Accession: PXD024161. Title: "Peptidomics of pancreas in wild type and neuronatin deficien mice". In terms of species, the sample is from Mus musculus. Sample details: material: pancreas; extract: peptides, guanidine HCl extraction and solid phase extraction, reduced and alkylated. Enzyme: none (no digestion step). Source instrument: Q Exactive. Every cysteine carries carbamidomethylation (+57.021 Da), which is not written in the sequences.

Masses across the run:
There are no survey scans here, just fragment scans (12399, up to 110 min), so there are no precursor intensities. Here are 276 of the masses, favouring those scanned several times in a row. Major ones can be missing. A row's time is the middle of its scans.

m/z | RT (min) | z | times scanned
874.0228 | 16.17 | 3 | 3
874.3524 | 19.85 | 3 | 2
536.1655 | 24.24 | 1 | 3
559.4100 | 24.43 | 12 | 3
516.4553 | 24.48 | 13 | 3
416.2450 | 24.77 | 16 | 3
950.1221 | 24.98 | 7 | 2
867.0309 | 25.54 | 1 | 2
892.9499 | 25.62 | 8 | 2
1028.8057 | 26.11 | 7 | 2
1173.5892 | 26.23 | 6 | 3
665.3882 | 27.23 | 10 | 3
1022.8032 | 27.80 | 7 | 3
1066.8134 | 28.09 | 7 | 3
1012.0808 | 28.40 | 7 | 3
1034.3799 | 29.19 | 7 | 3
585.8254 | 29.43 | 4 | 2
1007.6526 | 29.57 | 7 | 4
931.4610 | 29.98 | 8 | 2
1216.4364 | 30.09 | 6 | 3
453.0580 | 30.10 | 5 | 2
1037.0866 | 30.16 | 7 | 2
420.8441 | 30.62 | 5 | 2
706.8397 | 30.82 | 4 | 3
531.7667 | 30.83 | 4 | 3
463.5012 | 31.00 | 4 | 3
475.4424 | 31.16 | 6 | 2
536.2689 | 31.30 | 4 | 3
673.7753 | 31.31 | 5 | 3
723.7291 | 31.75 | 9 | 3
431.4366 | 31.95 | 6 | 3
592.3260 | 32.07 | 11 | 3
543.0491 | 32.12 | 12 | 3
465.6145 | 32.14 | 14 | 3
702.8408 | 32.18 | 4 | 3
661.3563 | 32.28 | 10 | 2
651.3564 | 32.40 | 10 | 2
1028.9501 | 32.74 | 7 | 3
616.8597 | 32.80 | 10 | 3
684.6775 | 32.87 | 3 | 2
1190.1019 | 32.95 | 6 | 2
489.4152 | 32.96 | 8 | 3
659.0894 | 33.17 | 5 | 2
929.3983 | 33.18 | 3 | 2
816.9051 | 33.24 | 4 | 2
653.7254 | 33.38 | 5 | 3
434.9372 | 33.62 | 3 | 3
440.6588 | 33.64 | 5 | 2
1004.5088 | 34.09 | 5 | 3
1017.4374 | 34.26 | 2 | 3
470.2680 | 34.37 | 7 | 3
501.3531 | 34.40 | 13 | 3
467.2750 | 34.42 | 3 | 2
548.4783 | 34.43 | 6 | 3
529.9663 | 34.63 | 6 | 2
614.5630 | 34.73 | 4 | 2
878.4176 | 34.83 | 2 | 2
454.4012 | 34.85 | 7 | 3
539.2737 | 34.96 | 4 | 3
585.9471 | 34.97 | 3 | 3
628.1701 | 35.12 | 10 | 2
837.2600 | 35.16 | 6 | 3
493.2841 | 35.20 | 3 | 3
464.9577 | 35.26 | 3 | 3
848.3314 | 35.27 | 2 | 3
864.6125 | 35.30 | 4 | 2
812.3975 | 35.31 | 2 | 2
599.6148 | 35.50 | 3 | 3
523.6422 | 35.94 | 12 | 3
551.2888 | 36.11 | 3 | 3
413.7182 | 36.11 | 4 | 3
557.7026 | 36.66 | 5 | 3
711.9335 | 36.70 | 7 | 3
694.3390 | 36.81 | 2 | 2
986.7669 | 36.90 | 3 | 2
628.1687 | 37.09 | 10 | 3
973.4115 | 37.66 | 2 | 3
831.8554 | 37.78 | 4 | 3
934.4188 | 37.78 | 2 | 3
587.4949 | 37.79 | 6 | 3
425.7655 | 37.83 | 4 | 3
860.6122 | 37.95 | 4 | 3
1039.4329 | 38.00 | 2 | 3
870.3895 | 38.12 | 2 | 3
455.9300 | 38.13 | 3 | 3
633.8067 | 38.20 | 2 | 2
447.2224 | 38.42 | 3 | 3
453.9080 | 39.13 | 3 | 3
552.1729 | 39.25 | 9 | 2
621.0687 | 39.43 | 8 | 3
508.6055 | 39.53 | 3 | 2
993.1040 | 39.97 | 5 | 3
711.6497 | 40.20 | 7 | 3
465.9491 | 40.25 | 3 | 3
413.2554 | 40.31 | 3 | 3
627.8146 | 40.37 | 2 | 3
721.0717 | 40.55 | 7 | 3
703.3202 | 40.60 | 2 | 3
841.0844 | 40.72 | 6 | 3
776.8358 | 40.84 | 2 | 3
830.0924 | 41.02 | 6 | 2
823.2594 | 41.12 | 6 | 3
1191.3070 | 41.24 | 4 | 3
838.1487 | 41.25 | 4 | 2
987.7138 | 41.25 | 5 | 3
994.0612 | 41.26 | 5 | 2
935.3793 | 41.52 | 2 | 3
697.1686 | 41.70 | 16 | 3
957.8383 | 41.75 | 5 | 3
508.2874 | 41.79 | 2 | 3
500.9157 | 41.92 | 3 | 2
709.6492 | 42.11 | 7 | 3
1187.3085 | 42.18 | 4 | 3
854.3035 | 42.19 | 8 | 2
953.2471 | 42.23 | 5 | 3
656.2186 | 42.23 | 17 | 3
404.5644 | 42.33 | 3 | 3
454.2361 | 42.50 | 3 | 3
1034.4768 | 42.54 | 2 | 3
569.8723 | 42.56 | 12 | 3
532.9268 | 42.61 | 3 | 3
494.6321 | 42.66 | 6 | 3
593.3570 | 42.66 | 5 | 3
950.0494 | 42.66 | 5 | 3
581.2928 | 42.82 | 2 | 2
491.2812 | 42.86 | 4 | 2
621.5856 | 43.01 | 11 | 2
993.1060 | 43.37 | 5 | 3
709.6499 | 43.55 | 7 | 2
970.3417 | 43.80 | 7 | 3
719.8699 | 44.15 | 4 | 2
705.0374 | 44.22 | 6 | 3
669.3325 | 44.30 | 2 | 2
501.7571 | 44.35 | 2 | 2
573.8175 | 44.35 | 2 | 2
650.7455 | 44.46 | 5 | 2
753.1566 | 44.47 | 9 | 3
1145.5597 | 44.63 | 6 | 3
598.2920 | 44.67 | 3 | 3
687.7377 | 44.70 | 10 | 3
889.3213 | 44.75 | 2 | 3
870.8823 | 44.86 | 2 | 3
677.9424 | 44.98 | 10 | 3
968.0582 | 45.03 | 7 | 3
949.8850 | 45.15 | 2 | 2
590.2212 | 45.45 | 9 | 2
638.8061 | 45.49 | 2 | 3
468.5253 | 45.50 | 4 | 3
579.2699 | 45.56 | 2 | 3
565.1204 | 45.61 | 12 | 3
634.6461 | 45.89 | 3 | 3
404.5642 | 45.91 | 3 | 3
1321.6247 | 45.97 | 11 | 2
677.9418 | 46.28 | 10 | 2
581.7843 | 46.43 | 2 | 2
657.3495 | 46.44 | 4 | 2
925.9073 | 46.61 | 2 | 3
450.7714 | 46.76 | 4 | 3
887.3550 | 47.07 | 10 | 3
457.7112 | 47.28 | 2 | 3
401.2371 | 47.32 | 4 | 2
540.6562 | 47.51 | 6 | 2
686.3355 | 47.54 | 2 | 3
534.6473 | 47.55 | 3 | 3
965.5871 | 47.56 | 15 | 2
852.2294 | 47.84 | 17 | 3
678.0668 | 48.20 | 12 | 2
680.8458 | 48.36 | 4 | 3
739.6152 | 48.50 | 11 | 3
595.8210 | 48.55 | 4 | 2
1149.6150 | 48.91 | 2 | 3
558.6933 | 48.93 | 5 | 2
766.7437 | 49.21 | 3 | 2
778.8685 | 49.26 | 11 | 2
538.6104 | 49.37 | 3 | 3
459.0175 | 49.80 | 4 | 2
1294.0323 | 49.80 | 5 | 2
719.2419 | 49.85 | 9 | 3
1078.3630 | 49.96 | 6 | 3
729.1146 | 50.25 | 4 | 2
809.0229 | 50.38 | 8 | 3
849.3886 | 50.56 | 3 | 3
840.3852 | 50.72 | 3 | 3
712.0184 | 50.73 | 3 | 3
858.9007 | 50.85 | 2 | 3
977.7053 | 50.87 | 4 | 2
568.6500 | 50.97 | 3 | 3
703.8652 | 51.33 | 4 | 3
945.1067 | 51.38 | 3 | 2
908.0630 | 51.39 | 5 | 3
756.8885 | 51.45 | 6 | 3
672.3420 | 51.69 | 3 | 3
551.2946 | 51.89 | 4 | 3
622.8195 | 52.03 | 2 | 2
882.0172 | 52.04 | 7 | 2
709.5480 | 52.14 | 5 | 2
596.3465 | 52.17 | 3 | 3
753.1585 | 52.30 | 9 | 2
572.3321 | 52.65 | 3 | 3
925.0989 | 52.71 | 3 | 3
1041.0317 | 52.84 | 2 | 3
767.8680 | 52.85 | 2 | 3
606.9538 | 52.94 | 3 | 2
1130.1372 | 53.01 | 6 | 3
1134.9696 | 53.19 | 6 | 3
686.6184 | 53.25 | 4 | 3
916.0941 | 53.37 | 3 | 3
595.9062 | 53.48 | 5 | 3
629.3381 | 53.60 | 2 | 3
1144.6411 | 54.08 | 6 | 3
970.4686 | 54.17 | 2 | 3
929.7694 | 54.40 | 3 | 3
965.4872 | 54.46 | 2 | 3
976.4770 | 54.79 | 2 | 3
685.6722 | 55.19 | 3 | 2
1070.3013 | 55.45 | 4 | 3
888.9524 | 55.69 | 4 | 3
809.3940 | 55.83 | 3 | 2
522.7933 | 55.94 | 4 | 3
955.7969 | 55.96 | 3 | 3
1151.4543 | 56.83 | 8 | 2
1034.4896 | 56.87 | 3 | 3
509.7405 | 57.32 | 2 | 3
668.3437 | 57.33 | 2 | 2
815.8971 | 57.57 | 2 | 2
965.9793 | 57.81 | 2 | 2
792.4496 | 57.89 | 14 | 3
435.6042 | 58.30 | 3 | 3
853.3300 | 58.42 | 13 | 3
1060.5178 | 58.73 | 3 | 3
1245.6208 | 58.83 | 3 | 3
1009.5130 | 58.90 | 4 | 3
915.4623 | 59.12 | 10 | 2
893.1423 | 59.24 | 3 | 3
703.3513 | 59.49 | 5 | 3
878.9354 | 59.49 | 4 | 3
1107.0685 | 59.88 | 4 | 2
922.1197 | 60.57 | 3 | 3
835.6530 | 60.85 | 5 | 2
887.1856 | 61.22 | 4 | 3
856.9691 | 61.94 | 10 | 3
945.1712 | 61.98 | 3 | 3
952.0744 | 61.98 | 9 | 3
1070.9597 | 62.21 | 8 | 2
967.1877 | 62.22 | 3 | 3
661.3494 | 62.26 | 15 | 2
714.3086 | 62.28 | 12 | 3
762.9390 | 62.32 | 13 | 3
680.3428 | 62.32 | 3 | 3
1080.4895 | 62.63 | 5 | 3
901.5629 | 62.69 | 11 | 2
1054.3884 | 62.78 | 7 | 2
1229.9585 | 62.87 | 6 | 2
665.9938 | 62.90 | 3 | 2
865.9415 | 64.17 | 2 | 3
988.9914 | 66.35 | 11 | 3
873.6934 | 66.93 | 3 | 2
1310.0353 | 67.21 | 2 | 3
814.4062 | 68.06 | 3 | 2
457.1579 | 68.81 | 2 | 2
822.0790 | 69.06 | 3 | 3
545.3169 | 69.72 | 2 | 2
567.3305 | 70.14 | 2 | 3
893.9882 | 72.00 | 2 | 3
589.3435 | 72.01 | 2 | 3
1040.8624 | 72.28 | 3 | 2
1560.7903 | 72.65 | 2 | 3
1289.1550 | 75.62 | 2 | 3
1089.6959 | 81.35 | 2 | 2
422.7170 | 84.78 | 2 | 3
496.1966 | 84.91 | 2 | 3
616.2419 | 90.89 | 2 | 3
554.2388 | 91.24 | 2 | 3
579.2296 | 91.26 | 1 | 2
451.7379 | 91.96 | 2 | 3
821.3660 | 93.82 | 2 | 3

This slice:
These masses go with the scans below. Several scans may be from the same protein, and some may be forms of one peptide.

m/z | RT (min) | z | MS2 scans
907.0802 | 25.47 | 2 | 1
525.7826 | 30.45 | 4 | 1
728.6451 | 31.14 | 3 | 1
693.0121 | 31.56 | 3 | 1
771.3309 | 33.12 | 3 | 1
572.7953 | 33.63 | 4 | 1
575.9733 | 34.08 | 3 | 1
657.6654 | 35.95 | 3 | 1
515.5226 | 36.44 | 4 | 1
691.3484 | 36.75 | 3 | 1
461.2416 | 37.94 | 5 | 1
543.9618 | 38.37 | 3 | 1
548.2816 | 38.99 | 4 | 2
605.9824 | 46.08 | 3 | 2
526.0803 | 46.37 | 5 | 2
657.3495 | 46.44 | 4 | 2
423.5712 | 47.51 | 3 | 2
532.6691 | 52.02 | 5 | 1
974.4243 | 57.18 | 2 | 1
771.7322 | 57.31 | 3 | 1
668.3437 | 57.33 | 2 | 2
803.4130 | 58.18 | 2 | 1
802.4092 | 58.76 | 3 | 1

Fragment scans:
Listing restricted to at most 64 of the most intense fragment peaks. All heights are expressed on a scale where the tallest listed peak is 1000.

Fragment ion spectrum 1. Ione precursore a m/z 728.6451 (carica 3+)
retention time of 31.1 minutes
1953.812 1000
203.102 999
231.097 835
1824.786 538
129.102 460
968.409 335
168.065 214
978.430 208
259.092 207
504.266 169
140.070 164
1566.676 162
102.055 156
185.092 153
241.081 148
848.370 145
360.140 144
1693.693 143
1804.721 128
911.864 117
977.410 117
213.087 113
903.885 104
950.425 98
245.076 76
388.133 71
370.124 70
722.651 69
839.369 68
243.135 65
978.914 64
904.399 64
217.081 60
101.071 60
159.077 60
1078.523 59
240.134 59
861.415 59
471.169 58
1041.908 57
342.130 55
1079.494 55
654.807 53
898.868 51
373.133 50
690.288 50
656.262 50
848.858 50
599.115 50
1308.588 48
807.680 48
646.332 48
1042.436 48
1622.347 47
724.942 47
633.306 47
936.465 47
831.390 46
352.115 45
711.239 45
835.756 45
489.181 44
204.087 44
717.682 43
Proposed peptides:
#1 TEEEEEETEKESTEKDEL (confident, 99%)
Fragment assignments: 102.055 = imm E, 203.102 = a2, 213.087 = b2-H2O, 217.081 = internal ES, 231.097 = b2, 241.081 = internal EE-H2O, 243.135 = y2-H2O, 245.076 = internal DE, 259.092 = internal EE, 342.130 = b3-H2O, 360.140 = b3, 370.124 = internal EEE-H2O, 388.133 = internal EEE, 471.169 = b4-H2O, 489.181 = b4, 504.266 = y4, 633.306 = y5, 654.807 = y11^2, 722.651 = parent-H2O^3, 839.369 = y14-H2O^2, 848.370 = y14^2, 903.885 = y15-H2O^2, 904.399 = y15-NH3^2, 950.425 = y8, 968.409 = y16-H2O^2, 977.410 = y16^2, 1078.523 = y9, 1566.676 = y13, 1824.786 = y15, 1953.812 = y16

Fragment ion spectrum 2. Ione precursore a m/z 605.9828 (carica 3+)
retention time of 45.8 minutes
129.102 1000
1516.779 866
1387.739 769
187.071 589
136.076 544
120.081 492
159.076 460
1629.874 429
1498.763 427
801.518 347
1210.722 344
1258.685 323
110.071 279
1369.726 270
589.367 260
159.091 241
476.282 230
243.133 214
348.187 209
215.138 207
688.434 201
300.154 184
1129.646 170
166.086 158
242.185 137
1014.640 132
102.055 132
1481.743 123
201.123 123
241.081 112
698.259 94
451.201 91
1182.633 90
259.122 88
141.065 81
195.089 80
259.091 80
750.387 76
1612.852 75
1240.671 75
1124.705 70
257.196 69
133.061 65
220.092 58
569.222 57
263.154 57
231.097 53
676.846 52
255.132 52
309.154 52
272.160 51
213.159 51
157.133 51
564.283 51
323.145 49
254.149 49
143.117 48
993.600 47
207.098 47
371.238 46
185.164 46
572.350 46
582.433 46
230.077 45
Proposed peptides:
#1 DALEEEDNVLVLKKSN (confident, 99%)
Fragment assignments: 102.055 = imm E, 133.061 = y1, 159.076 = a2, 166.086 = y3-NH3^2, 185.164 = internal VL-CO, 187.071 = b2, 213.159 = internal VL, 215.138 = internal LE-CO, 220.092 = y2, 230.077 = internal DN, 231.097 = internal EE-CO, 241.081 = internal EE-H2O, 242.185 = internal LK, 243.133 = internal LE, 257.196 = internal KK, 259.091 = internal EE, 272.160 = a3, 300.154 = b3, 348.187 = y3, 476.282 = y4, 589.367 = y5, 688.434 = y6, 750.387 = y13-NH3^2, 801.518 = y7, 1129.646 = y10, 1369.726 = y12-H2O, 1387.739 = y12, 1498.763 = y13-H2O, 1516.779 = y13, 1612.852 = y14-NH3, 1629.874 = y14

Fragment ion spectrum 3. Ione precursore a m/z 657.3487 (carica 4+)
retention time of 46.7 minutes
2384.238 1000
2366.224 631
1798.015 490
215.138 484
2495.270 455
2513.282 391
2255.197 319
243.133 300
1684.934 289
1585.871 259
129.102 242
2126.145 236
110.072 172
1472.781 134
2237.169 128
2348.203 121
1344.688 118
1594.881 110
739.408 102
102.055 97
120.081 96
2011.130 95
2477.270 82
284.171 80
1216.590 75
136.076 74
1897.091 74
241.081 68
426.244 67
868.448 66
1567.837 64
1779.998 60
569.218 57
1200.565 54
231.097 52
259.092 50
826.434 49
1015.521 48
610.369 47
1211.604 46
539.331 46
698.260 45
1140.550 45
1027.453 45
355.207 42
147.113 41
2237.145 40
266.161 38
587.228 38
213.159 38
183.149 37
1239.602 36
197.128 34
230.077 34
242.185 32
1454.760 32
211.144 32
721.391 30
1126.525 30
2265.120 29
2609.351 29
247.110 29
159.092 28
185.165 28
Proposed peptides:
#1 LEEEDNVLVLKKSNFEEALAAHK (confident, 99%)
Fragment assignments: 102.055 = imm E, 110.072 = imm H, 120.081 = imm F, 129.102 = y1-H2O, 147.113 = y1, 185.165 = internal VL-CO, 213.159 = internal VL, 215.138 = a2, 230.077 = internal DN, 231.097 = internal EE-CO, 241.081 = internal EE-H2O, 242.185 = internal LK, 243.133 = b2, 259.092 = internal EE, 266.161 = y2-H2O, 284.171 = y2, 355.207 = y3, 426.244 = y4, 539.331 = y5, 610.369 = y6, 721.391 = y7-H2O, 739.408 = y7, 868.448 = y8, 1015.521 = y9, 1216.590 = y11, 1344.688 = y12, 1454.760 = y13-H2O, 1472.781 = y13, 1585.871 = y14, 1684.934 = y15, 1779.998 = y16-H2O, 1798.015 = y16, 1897.091 = y17, 2011.130 = y18, 2126.145 = y19, 2237.169 = y20-H2O, 2255.197 = y20, 2366.224 = y21-H2O, 2384.238 = y21, 2495.270 = y22-H2O, 2513.282 = y22

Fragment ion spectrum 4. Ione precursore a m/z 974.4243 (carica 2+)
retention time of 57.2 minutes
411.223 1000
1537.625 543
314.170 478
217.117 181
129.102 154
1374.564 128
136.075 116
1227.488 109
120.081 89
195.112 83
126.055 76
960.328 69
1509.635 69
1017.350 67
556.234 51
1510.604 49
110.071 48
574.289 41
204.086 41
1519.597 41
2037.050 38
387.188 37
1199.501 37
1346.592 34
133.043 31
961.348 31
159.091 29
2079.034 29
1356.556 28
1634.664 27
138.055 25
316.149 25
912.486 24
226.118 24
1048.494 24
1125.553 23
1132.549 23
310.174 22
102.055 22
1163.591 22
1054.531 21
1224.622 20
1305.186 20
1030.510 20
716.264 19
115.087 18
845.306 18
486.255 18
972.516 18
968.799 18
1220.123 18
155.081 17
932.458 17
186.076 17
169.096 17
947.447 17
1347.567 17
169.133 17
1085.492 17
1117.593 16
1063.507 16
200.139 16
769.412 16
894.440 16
Proposed peptides:
#1 HGMMVCEDGPIFYPPPT (confident, 99%)
Fragment assignments: 102.055 = y1-H2O, 110.071 = imm H, 120.081 = imm F, 133.043 = imm C(cam), 136.075 = imm Y, 155.081 = internal GP, 195.112 = internal PP, 217.117 = y2, 314.170 = y3, 411.223 = y4, 556.234 = b5, 574.289 = y5, 716.264 = b6, 845.306 = b7, 960.328 = b8, 1017.350 = b9, 1199.501 = a11, 1227.488 = b11, 1356.556 = b12-H2O, 1374.564 = b12, 1519.597 = b13-H2O, 1537.625 = b13, 1634.664 = b14

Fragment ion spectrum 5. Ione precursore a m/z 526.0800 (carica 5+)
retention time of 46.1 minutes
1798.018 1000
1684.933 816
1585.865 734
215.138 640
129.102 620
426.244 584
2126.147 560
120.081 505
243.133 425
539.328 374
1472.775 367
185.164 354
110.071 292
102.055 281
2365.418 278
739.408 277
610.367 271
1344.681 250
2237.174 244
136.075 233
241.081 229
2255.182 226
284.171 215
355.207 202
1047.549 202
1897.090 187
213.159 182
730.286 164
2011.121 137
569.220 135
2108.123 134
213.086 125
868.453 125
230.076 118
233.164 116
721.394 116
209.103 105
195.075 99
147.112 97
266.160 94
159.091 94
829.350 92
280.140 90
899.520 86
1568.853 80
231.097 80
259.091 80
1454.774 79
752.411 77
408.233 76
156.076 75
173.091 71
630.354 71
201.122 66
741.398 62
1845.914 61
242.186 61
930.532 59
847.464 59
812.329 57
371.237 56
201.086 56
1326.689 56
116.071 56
The same neutral mass as scan 3, at another charge. Recurring here: scan 3's y13, y14, y15, y16, y17, y18, y19 and y20.
Proposed peptides:
#1 LEEEDNVLVLKKSNFEEALAAHK (confident, 99%)
Fragment assignments: 102.055 = imm E, 110.071 = imm H, 120.081 = imm F, 129.102 = y1-H2O, 147.112 = y1, 173.091 = internal EA-CO, 185.164 = internal VL-CO, 201.086 = internal EA, 209.103 = internal AH, 213.159 = internal VL, 215.138 = a2, 230.076 = internal DN, 231.097 = internal EE-CO, 241.081 = internal EE-H2O, 242.186 = internal LK, 243.133 = b2, 259.091 = internal EE, 266.160 = y2-H2O, 280.140 = internal AAH, 284.171 = y2, 355.207 = y3, 408.233 = y4-H2O, 426.244 = y4, 539.328 = y5, 610.367 = y6, 721.394 = y7-H2O, 730.286 = b6, 739.408 = y7, 752.411 = y20^3, 812.329 = b7-NH3, 829.350 = b7, 868.453 = y8, 899.520 = y16^2, 1326.689 = y12-H2O, 1344.681 = y12, 1454.774 = y13-H2O, 1472.775 = y13, 1568.853 = y14-NH3, 1585.865 = y14, 1684.933 = y15, 1798.018 = y16, 1897.090 = y17, 2011.121 = y18, 2108.123 = y19-H2O, 2126.147 = y19, 2237.174 = y20-H2O, 2255.182 = y20

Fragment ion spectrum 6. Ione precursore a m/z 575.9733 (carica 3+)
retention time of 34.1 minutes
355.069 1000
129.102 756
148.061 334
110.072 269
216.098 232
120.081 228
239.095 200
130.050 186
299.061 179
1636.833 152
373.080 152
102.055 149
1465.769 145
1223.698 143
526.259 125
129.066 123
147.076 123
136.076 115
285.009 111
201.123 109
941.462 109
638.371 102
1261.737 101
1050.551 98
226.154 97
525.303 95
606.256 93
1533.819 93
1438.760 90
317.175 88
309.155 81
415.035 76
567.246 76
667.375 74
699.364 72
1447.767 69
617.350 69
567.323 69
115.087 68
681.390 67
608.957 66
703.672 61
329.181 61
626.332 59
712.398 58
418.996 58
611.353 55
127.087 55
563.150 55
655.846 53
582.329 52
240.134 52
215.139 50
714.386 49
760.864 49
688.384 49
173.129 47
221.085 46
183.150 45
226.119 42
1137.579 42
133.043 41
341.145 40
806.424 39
Proposed peptides:
#1 TNLSPKGGGEPKGELLE (probable, 90%)
Fragment assignments: 102.055 = imm E, 130.050 = y1-H2O, 148.061 = y1, 216.098 = b2, 329.181 = b3, 655.846 = y13^2, 688.384 = y6, 699.364 = y14^2, 941.462 = b10, 1447.767 = b15-H2O, 1465.769 = b15

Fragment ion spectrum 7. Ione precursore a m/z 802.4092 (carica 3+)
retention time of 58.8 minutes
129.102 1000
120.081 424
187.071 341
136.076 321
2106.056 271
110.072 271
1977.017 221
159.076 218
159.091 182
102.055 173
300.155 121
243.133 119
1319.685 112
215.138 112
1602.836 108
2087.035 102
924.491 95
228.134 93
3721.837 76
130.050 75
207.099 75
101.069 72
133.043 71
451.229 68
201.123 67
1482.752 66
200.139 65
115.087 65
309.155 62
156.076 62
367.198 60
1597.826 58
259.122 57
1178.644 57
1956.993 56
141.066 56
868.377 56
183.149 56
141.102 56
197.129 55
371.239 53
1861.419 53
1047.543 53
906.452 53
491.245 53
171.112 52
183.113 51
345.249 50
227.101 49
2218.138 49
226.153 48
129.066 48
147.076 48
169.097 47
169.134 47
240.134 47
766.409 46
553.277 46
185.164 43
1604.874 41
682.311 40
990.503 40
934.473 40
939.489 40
Relative to scan 2, the neutral mass is about 589.28 Da heavier. The peaks in common include that scan's b2 and b3. Moved by the same mass: that scan's y5 to 1178.644 (y10 here), y12 to 1977.017 (y17 here), y13 to 2106.056 (y18 here).
Proposed peptides:
#1 DALEEEDNVLVLKKSNFEEAL (probable, 90%)
Fragment assignments: 102.055 = imm E, 120.081 = imm F, 159.076 = a2, 187.071 = b2, 300.155 = b3, 924.491 = y16^2, 1047.543 = y9-H2O, 1178.644 = y10, 1977.017 = y17, 2106.056 = y18

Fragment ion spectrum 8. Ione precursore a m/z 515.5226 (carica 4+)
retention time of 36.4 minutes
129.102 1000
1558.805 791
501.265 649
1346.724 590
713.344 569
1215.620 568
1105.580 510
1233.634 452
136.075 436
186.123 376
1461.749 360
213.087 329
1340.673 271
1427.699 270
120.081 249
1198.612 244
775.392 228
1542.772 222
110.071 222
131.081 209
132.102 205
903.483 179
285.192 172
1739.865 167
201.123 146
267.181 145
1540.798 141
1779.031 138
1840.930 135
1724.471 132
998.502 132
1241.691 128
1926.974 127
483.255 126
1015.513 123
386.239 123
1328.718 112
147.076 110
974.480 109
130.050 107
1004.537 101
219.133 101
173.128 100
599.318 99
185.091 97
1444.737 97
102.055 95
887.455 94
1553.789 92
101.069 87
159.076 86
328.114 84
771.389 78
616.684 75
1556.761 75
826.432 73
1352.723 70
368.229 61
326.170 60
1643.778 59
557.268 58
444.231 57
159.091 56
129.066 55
Proposed peptides:
#1 GKVTDPDIQTTKGRDLDSL (confident, 99%)
Fragment assignments: 101.069 = imm Q, 132.102 = y1, 185.091 = internal DP-CO, 186.123 = b2, 201.123 = y2-H2O, 213.087 = internal DP, 219.133 = y2, 267.181 = b3-H2O, 285.192 = b3, 326.170 = internal PDI, 328.114 = internal DPD, 368.229 = b4-H2O, 386.239 = b4, 483.255 = b5-H2O, 501.265 = b5, 713.344 = b7, 771.389 = y14-NH3^2, 775.392 = y7, 826.432 = b8, 903.483 = y8, 1004.537 = y9, 1105.580 = y10, 1215.620 = y11-H2O, 1233.634 = y11, 1328.718 = y12-H2O, 1346.724 = y12, 1461.749 = y13, 1540.798 = y14-H2O, 1558.805 = y14, 1840.930 = b17

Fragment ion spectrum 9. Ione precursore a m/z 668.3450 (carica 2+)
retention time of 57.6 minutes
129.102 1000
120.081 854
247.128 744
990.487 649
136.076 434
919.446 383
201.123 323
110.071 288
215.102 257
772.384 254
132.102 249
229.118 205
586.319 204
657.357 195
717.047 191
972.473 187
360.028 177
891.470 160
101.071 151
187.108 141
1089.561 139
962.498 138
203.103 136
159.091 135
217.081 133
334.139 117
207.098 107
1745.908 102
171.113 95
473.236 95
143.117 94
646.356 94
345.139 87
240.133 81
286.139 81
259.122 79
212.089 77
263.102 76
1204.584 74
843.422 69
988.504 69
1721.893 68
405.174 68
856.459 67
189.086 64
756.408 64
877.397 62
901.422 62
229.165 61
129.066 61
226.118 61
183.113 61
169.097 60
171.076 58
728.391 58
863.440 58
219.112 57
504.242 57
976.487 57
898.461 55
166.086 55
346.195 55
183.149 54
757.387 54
Proposed peptides:
#1 TDQKIADFAVDL (confident, 99%)
Fragment assignments: 101.071 = imm Q, 120.081 = imm F, 132.102 = y1, 143.117 = internal AV-CO, 171.113 = internal AV, 187.108 = internal VD-CO, 189.086 = a2, 215.102 = internal VD, 217.081 = b2, 219.112 = internal FA, 229.118 = y2-H2O, 247.128 = y2, 263.102 = internal DF, 286.139 = internal AVD, 334.139 = internal ADF, 345.139 = b3, 346.195 = y3, 405.174 = internal ADFA, 473.236 = b4, 586.319 = b5, 657.357 = b6, 772.384 = b7, 863.440 = y8, 919.446 = b8, 962.498 = a9, 972.473 = b9-H2O, 990.487 = b9, 1089.561 = b10, 1204.584 = b11

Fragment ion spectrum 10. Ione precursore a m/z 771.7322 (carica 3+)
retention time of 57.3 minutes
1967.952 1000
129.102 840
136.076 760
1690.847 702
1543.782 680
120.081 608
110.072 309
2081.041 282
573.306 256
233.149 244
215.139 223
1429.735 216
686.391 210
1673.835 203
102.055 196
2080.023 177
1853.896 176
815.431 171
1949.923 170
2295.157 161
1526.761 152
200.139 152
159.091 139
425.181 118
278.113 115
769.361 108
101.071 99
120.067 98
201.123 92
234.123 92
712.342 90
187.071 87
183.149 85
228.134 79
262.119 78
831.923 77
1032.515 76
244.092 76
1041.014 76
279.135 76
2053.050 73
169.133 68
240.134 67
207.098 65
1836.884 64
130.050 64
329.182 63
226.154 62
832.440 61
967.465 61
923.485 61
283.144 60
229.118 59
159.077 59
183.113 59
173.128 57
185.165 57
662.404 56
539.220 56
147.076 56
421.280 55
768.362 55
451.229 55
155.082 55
Proposed peptides:
#1 KAEMIIEKNTDGVNFYNILT (confident, 99%)
Fragment assignments: 102.055 = y1-H2O, 120.067 = y1, 120.081 = imm F, 136.076 = imm Y, 183.113 = b2-NH3, 200.139 = b2, 215.139 = y2-H2O, 228.134 = internal NI, 233.149 = y2, 234.123 = internal NF-CO, 262.119 = internal NF, 278.113 = internal YN, 329.182 = b3, 425.181 = internal NFY, 573.306 = b5, 686.391 = b6, 815.431 = b7, 1032.515 = b18-NH3^2, 1041.014 = b18^2, 1429.735 = b13, 1526.761 = b14-NH3, 1543.782 = b14, 1673.835 = b15-NH3, 1690.847 = b15, 1836.884 = b16-NH3, 1853.896 = b16, 1949.923 = b17-H2O, 1967.952 = b17, 2053.050 = a18, 2081.041 = b18

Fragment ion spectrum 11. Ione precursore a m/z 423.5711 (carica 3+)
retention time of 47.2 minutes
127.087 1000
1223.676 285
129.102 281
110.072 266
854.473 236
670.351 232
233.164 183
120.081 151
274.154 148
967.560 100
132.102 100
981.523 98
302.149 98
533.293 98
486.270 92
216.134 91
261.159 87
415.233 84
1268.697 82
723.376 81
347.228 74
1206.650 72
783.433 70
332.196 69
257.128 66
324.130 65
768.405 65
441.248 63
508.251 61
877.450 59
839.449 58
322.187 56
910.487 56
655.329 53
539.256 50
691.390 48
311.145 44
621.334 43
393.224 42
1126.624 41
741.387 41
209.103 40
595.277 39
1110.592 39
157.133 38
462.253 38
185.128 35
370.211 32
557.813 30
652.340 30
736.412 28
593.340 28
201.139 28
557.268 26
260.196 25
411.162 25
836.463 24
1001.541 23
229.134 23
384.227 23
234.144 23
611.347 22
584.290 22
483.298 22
Proposed peptides:
#1 VAPFLTAQATHL (probable, 95%)
Fragment assignments: 110.072 = imm H, 120.081 = imm F, 132.102 = y1, 370.211 = y3, 415.233 = b4, 441.248 = y4, 611.347 = b6-H2O, 723.376 = y7-H2O, 741.387 = y7, 836.463 = y8-H2O, 854.473 = y8, 1001.541 = y9, 1268.697 = parent

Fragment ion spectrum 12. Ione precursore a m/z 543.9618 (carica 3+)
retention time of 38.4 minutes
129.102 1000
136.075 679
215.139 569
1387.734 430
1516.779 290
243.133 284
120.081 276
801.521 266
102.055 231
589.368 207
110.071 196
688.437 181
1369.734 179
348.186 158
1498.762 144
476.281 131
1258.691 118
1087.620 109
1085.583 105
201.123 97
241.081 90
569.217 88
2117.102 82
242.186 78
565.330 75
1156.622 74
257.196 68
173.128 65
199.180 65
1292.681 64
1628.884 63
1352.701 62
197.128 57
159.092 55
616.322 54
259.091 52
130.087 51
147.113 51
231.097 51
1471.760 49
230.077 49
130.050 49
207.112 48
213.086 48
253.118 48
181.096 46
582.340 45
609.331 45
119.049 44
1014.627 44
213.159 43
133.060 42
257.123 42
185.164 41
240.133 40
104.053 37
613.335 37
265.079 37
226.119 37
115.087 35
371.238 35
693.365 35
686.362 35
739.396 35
Compared with scan 2, the neutral mass is about 186.06 Da lighter. The peaks in common include that scan's y1, y3, y4, y5, y6, y7, y12 and y13.
Proposed peptides:
#1 LEEEDNVLVLKKSN (confident, 99%)
Fragment assignments: 102.055 = imm E, 133.060 = y1, 215.139 = a2, 243.133 = b2, 348.186 = y3, 476.281 = y4, 565.330 = y10^2, 589.368 = y5, 688.437 = y6, 801.521 = y7, 1014.627 = y9, 1258.691 = y11, 1369.734 = y12-H2O, 1387.734 = y12, 1498.762 = y13-H2O, 1516.779 = y13

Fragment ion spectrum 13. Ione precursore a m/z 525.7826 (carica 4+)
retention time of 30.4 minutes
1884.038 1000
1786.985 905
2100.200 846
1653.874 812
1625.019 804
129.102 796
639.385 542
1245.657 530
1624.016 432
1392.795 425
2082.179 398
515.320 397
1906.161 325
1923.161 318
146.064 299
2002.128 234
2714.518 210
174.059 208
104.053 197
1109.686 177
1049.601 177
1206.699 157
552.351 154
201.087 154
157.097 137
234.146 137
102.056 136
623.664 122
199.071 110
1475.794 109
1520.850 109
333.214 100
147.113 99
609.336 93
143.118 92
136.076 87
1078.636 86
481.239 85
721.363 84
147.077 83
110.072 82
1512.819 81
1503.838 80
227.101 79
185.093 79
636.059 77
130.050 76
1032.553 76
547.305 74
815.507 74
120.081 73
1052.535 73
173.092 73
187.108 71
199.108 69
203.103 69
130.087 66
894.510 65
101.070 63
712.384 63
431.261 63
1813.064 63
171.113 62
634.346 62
Proposed peptides:
#1 (ac)-SSPPEGKLETKAGHPPAVKAG (probable, 90%)
Fragment assignments: 102.056 = a1, 110.072 = imm H, 130.050 = b1, 147.077 = y2, 199.071 = b2-H2O, 639.385 = y7, 1245.657 = y13-NH3, 1786.985 = y18, 1884.038 = y19

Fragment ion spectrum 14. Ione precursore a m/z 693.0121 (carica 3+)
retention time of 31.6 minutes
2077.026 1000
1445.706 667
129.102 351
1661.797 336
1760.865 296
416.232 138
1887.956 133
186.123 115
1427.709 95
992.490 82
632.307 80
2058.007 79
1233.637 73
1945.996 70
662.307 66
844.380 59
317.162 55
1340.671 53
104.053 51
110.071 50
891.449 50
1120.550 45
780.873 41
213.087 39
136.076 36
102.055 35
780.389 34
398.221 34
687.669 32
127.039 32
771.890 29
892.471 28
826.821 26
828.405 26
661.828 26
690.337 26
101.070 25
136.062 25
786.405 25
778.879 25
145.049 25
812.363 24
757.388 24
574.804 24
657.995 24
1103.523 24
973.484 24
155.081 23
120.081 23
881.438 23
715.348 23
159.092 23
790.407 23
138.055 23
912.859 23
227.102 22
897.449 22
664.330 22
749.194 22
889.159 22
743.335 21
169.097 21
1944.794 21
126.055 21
Proposed peptides:
#1 MGKVTDPDIQTTKGRDLDS (confident, 99%)
Fragment assignments: 101.070 = imm Q, 104.053 = imm M, 186.123 = internal GK, 213.087 = internal DP, 317.162 = b3, 398.221 = b4-H2O, 416.232 = b4, 632.307 = b6, 662.307 = y6, 780.873 = y14^2, 790.407 = y7, 844.380 = b8, 891.449 = y8, 973.484 = y18^2, 992.490 = y9, 1103.523 = y10-NH3, 1120.550 = y10, 1233.637 = y11, 1427.709 = y13-H2O, 1445.706 = y13, 1661.797 = y15, 1760.865 = y16, 1945.996 = y18, 2077.026 = parent

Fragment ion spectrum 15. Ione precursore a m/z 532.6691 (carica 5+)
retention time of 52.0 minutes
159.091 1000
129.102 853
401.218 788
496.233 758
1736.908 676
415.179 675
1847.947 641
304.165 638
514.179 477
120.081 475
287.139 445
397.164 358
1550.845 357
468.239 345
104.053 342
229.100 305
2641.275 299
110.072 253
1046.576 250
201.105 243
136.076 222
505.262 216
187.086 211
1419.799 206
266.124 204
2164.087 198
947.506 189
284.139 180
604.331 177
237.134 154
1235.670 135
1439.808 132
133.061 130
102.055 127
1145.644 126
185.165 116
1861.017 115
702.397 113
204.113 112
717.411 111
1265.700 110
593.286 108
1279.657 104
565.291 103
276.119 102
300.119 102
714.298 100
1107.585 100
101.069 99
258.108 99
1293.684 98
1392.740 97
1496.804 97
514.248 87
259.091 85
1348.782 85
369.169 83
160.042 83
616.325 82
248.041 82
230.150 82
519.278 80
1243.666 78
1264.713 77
Proposed peptides:
#1 AGHMVPSDQGEMALKMMKLVTKQE (confident, 99%)
Fragment assignments: 102.055 = imm E, 104.053 = imm M, 110.072 = imm H, 258.108 = y2-H2O, 259.091 = y2-NH3, 266.124 = b3, 276.119 = y2, 300.119 = internal PSD, 369.169 = a4, 397.164 = b4, 468.239 = a5, 496.233 = b5, 505.262 = y4, 519.278 = internal KMMK, 565.291 = a6, 593.286 = b6, 604.331 = y5, 717.411 = y6, 1107.585 = y9, 1419.799 = y12, 1550.845 = y13, 1736.908 = y15, 1847.947 = y16-NH3, 2164.087 = y19

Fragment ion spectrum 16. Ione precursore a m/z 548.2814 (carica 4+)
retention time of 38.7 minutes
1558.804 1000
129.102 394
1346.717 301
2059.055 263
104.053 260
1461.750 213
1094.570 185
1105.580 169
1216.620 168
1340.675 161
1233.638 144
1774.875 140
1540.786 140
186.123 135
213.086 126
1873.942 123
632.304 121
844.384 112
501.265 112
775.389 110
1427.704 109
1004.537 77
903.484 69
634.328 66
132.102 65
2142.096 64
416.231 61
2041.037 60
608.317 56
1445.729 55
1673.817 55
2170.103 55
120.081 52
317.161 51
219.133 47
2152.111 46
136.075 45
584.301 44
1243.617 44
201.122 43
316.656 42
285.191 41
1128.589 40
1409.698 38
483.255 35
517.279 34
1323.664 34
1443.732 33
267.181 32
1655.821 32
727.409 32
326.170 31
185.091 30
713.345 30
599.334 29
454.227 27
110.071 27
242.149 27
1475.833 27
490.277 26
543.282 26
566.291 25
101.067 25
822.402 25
Against scan 14, this peptide measures about 113.08 Da heavier. Recurring here: that scan's b3, b4, b6 and b8. Shifted by that mass: scan 14's y6 to 775.389 (y7 here), y7 to 903.484 (y8 here), y8 to 1004.537 (y9 here), y9 to 1105.580 (y10 here), y10 to 1233.638 (y11 here).
Proposed peptides:
#1 MGKVTDPDIQTTKGRDLDSL (confident, 99%)
Fragment assignments: 104.053 = imm M, 132.102 = y1, 185.091 = internal DP-CO, 186.123 = internal GK, 201.122 = y2-H2O, 213.086 = internal DP, 219.133 = y2, 242.149 = internal IQ, 285.191 = internal GKV, 316.656 = b6^2, 317.161 = b3, 326.170 = internal PDI, 416.231 = b4, 454.227 = internal PDIQ, 501.265 = y18^4, 517.279 = b5, 608.317 = y11-H2O^2, 632.304 = b6, 775.389 = y7, 844.384 = b8, 903.484 = y8, 1004.537 = y9, 1105.580 = y10, 1216.620 = y11-NH3, 1233.638 = y11, 1346.717 = y12, 1443.732 = y13-H2O, 1461.750 = y13, 1540.786 = y14-H2O, 1558.804 = y14, 1655.821 = y15-H2O, 1673.817 = y15, 1774.875 = y16, 1873.942 = y17, 2059.055 = y19

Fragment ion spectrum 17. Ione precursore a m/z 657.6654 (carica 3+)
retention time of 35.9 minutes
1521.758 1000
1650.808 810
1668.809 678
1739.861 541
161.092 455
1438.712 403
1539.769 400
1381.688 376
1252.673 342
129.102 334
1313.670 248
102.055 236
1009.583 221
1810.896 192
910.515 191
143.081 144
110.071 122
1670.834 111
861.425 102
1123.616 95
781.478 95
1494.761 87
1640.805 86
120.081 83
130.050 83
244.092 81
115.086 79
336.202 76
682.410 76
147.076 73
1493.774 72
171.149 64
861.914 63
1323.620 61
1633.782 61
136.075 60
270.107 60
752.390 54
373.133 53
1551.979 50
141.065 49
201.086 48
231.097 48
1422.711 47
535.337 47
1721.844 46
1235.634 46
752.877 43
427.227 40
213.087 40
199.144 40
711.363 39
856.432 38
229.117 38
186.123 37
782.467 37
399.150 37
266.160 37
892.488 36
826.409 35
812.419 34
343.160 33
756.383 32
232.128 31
Proposed peptides:
#1 VVHKAFVEVNEEGTEAAAA (confident, 99%)
Fragment assignments: 102.055 = imm E, 110.071 = imm H, 120.081 = imm F, 143.081 = y2-H2O, 161.092 = y2, 171.149 = a2, 199.144 = b2, 201.086 = internal EA, 213.087 = internal TE-H2O, 229.117 = internal VE, 231.097 = internal TE, 232.128 = y3, 244.092 = internal NE, 266.160 = internal HK, 336.202 = b3, 343.160 = internal EVN, 373.133 = internal NEE, 535.337 = b5, 682.410 = b6, 711.363 = b13-NH3^2, 781.478 = b7, 826.409 = b15-NH3^2, 861.425 = b16-H2O^2, 861.914 = b16-NH3^2, 892.488 = b8-H2O, 910.515 = b8, 1009.583 = b9, 1123.616 = b10, 1235.634 = b11-NH3, 1252.673 = b11, 1381.688 = b12, 1438.712 = b13, 1521.758 = b14-H2O, 1539.769 = b14, 1650.808 = b15-H2O, 1668.809 = b15, 1721.844 = b16-H2O, 1739.861 = b16, 1810.896 = b17

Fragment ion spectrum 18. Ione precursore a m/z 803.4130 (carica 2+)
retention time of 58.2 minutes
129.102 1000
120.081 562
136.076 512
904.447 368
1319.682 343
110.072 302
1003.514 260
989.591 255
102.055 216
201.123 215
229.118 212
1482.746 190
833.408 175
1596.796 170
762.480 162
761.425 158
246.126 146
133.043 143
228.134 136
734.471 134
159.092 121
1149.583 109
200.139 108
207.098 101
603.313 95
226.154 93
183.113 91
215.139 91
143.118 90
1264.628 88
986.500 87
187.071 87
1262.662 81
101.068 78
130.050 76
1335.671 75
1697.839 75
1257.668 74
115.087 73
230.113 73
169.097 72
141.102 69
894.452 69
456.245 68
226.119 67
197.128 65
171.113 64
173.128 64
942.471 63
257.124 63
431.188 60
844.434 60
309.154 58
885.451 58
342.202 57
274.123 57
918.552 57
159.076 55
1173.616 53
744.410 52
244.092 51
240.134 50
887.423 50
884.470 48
Proposed peptides:
#1 DLLNFVAAREQTQT (confident, 99%)
Fragment assignments: 102.055 = y1-H2O, 120.081 = imm F, 201.123 = a2, 229.118 = b2, 230.113 = y2-H2O, 342.202 = b3, 456.245 = b4, 603.313 = b5, 833.408 = y7, 887.423 = y8-NH3, 904.447 = y8, 1003.514 = y9, 1257.668 = b11, 1264.628 = y11

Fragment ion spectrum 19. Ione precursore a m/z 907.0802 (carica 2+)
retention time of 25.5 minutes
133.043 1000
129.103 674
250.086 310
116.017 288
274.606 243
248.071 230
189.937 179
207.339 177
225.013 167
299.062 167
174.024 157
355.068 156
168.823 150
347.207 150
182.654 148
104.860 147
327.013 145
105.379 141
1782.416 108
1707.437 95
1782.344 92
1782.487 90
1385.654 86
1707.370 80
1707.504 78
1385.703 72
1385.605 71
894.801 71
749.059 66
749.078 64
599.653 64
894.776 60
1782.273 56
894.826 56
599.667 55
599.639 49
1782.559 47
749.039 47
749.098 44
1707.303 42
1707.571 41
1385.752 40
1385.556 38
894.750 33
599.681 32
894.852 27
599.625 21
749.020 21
Proposed peptides: no peptide assigned

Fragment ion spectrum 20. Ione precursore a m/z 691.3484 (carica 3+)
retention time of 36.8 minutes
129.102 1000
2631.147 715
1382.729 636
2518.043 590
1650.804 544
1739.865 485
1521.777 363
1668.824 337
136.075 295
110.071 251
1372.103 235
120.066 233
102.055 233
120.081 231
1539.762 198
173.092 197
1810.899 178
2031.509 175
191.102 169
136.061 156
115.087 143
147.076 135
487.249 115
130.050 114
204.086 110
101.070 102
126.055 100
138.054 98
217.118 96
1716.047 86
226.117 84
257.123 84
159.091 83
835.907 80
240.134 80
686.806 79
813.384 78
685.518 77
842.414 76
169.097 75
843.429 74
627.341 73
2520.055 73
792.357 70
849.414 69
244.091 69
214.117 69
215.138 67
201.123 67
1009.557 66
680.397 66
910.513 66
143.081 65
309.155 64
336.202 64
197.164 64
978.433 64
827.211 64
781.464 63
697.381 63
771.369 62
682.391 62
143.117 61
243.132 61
Against scan 17, this peptide measures about 101.05 Da heavier. Recurring here: that scan's b3, b7, b8, b14, b15, b16 and b17.
Proposed peptides:
#1 VVHKAFVEVNEEGTEAAAAT (confident, 99%)
Fragment assignments: 102.055 = y1-H2O, 110.071 = imm H, 120.066 = y1, 120.081 = imm F, 173.092 = y2-H2O, 191.102 = y2, 214.117 = internal AAA, 336.202 = b3, 682.391 = b6, 781.464 = b7, 910.513 = b8, 1521.777 = b14-H2O, 1539.762 = b14, 1650.804 = b15-H2O, 1668.824 = b15, 1739.865 = b16, 1810.899 = b17

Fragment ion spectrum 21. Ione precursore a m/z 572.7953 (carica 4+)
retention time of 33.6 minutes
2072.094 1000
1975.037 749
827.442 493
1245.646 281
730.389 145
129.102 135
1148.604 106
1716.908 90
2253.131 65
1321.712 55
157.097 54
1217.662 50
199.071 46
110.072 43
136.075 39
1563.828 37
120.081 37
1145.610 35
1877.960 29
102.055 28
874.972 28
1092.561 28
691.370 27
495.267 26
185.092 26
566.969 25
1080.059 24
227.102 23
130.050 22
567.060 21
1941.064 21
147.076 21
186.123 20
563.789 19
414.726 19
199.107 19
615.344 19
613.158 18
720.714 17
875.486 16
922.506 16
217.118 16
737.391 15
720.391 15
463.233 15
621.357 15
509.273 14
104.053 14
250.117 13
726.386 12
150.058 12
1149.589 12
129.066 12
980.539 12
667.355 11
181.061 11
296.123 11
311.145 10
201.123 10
Against scan 13, the neutral mass is about 188.05 Da heavier. Recurring here: that scan's b1. Shifted by that mass: that scan's y7 to 827.442 (y9 here), y18 to 1975.037 (y20 here), y19 to 2072.094 (y21 here).
Proposed peptides:
#1 (ac)-SSPPEGKLETKAGHPPAVKAGGM (probable, 90%)
Fragment assignments: 102.055 = a1, 104.053 = imm M, 110.072 = imm H, 129.066 = internal AG, 130.050 = b1, 150.058 = y1, 157.097 = internal SP-CO, 185.092 = internal SP, 186.123 = internal GK, 199.071 = b2-H2O, 199.107 = internal PE-CO, 227.102 = internal PE, 296.123 = b3-H2O, 463.233 = y5, 509.273 = internal PPEGK, 691.370 = y21^3, 730.389 = y8, 827.442 = y9, 874.972 = y18^2, 1080.059 = y22^2, 1092.561 = y12, 1321.712 = y14, 1563.828 = y16, 1975.037 = y20, 2072.094 = y21

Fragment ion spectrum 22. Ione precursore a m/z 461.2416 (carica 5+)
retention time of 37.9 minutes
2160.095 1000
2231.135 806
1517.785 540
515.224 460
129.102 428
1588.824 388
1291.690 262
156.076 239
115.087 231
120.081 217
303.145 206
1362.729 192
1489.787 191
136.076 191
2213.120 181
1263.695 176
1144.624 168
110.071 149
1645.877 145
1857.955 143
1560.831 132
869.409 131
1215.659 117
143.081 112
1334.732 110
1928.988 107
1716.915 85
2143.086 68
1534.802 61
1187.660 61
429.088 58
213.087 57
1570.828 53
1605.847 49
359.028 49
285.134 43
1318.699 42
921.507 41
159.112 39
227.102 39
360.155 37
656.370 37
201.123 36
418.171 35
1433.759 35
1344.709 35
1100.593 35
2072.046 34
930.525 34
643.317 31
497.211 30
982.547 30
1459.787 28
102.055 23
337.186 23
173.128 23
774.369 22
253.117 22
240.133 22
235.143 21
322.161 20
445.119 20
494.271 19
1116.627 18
Proposed peptides:
#1 AASVIIRRTGCTFPEKPDFH (probable, 90%)
Fragment assignments: 102.055 = imm E, 110.071 = imm H, 115.087 = a2, 120.081 = imm F, 143.081 = b2, 156.076 = y1, 213.087 = internal PD, 227.102 = internal PE, 285.134 = y2-H2O, 303.145 = y2, 322.161 = y5^2, 360.155 = internal PDF, 418.171 = y3, 497.211 = y4-H2O, 515.224 = y4, 643.317 = y5, 869.409 = y7, 1433.759 = b13, 2143.086 = y18-NH3, 2160.095 = y18, 2213.120 = y19-H2O, 2231.135 = y19

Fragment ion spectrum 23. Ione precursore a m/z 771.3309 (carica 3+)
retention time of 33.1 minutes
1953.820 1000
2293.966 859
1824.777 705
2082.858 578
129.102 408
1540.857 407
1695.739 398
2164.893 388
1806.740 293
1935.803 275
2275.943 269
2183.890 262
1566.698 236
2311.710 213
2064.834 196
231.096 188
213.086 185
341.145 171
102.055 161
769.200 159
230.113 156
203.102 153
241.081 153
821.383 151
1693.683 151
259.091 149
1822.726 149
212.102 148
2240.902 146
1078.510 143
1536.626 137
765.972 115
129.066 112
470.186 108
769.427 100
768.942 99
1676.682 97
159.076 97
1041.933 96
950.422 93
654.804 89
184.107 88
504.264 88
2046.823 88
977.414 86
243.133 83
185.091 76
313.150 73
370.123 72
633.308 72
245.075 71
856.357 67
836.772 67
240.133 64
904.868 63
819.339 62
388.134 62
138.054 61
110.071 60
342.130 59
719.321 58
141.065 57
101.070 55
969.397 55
Relative to scan 1, this peptide measures about 128.06 Da heavier. Shared peaks include that scan's y5, y8, y9, y11^2, y13, y15, y16 and y16^2.
Proposed peptides:
#1 AGTEEEEEETEKESTEKDEL (confident, 99%)
Fragment assignments: 101.070 = a2, 102.055 = imm E, 129.066 = b2, 141.065 = internal GT-H2O, 159.076 = internal GT, 203.102 = internal TE-CO, 212.102 = b3-H2O, 213.086 = internal TE-H2O, 230.113 = b3, 231.096 = internal TE, 241.081 = internal EE-H2O, 243.133 = y2-H2O, 245.075 = internal DE, 259.091 = internal EE, 341.145 = b4-H2O, 370.123 = internal EEE-H2O, 388.134 = internal EEE, 470.186 = b5-H2O, 504.264 = y4, 633.308 = y5, 654.804 = y11^2, 719.321 = y12^2, 821.383 = y7, 904.868 = b16^2, 950.422 = y8, 977.414 = y16^2, 1041.933 = y17^2, 1078.510 = y9, 1566.698 = y13, 1695.739 = y14, 1806.740 = y15-H2O, 1824.777 = y15, 1935.803 = y16-H2O, 1953.820 = y16, 2064.834 = y17-H2O, 2082.858 = y17, 2183.890 = y18, 2240.902 = y19

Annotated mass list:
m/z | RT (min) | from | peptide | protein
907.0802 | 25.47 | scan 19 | not assigned | -
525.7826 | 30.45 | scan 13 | (ac)-SSPPEGKLETKAGHPPAVKAG | Dap
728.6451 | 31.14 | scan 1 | TEEEEEETEKESTEKDEL | Hsp90b1
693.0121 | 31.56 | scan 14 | MGKVTDPDIQTTKGRDLDS | Serpini2
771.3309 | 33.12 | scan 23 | AGTEEEEEETEKESTEKDEL | Hsp90b1
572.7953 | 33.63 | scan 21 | (ac)-SSPPEGKLETKAGHPPAVKAGGM | Dap
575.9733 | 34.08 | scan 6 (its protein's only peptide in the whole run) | TNLSPKGGGEPKGELLE | Sod2 (rests on one peptide)
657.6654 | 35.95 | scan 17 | VVHKAFVEVNEEGTEAAAA | Serpinb6
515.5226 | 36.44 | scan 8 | GKVTDPDIQTTKGRDLDSL | Serpini2
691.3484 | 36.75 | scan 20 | VVHKAFVEVNEEGTEAAAAT | Serpinb6
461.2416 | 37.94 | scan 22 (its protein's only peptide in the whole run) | AASVIIRRTGCTFPEKPDFH | Adk (rests on one peptide)
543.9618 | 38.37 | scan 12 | LEEEDNVLVLKKSN | P4hb
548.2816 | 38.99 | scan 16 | MGKVTDPDIQTTKGRDLDSL | Serpini2
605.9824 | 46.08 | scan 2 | DALEEEDNVLVLKKSN | P4hb
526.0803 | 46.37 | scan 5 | LEEEDNVLVLKKSNFEEALAAHK | P4hb
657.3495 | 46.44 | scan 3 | LEEEDNVLVLKKSNFEEALAAHK | P4hb
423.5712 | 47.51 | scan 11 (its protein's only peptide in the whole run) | VAPFLTAQATHL | Ryr1 (rests on one peptide)
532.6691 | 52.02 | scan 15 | AGHMVPSDQGEMALKMMKLVTKQE | Scpep1
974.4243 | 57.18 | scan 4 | HGMMVCEDGPIFYPPPT | Rnaset2b
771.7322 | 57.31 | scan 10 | KAEMIIEKNTDGVNFYNILT | Scpep1
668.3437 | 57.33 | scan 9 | TDQKIADFAVDL | Serpini2
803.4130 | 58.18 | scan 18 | DLLNFVAAREQTQT | Cbs
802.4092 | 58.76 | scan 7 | DALEEEDNVLVLKKSNFEEAL | P4hb

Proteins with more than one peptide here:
- Scans 1 and 23: 2 peptides of Endoplasmin (Hsp90b1, P08113). These scans cover residues 783-802 of its 802 residues.
- Scans 2, 3, 5, 7 and 12: 4 peptides of Protein disulfide-isomerase (P4hb, P09103). These scans cover residues 20-44 of its 509 residues.
- Scans 8, 9, 14 and 16: 4 peptides of Serpin I2 (Serpini2, Q9JK88). These scans cover residues 22-33 and 386-405 of its 405 residues.
- Scans 10 and 15: 2 peptides of Retinoid-inducible serine carboxypeptidase (Scpep1, Q920A5). These scans cover residues 255-274 and 429-452 of its 452 residues.
- Scans 13 and 21: 2 peptides of Death-associated protein 1 (Dap, Q91XC8). These scans cover residues 2-24 of its 102 residues.
- Scans 17 and 20: 2 peptides of Serpin B6 (Serpinb6, Q60854). These scans cover residues 317-336 of its 378 residues.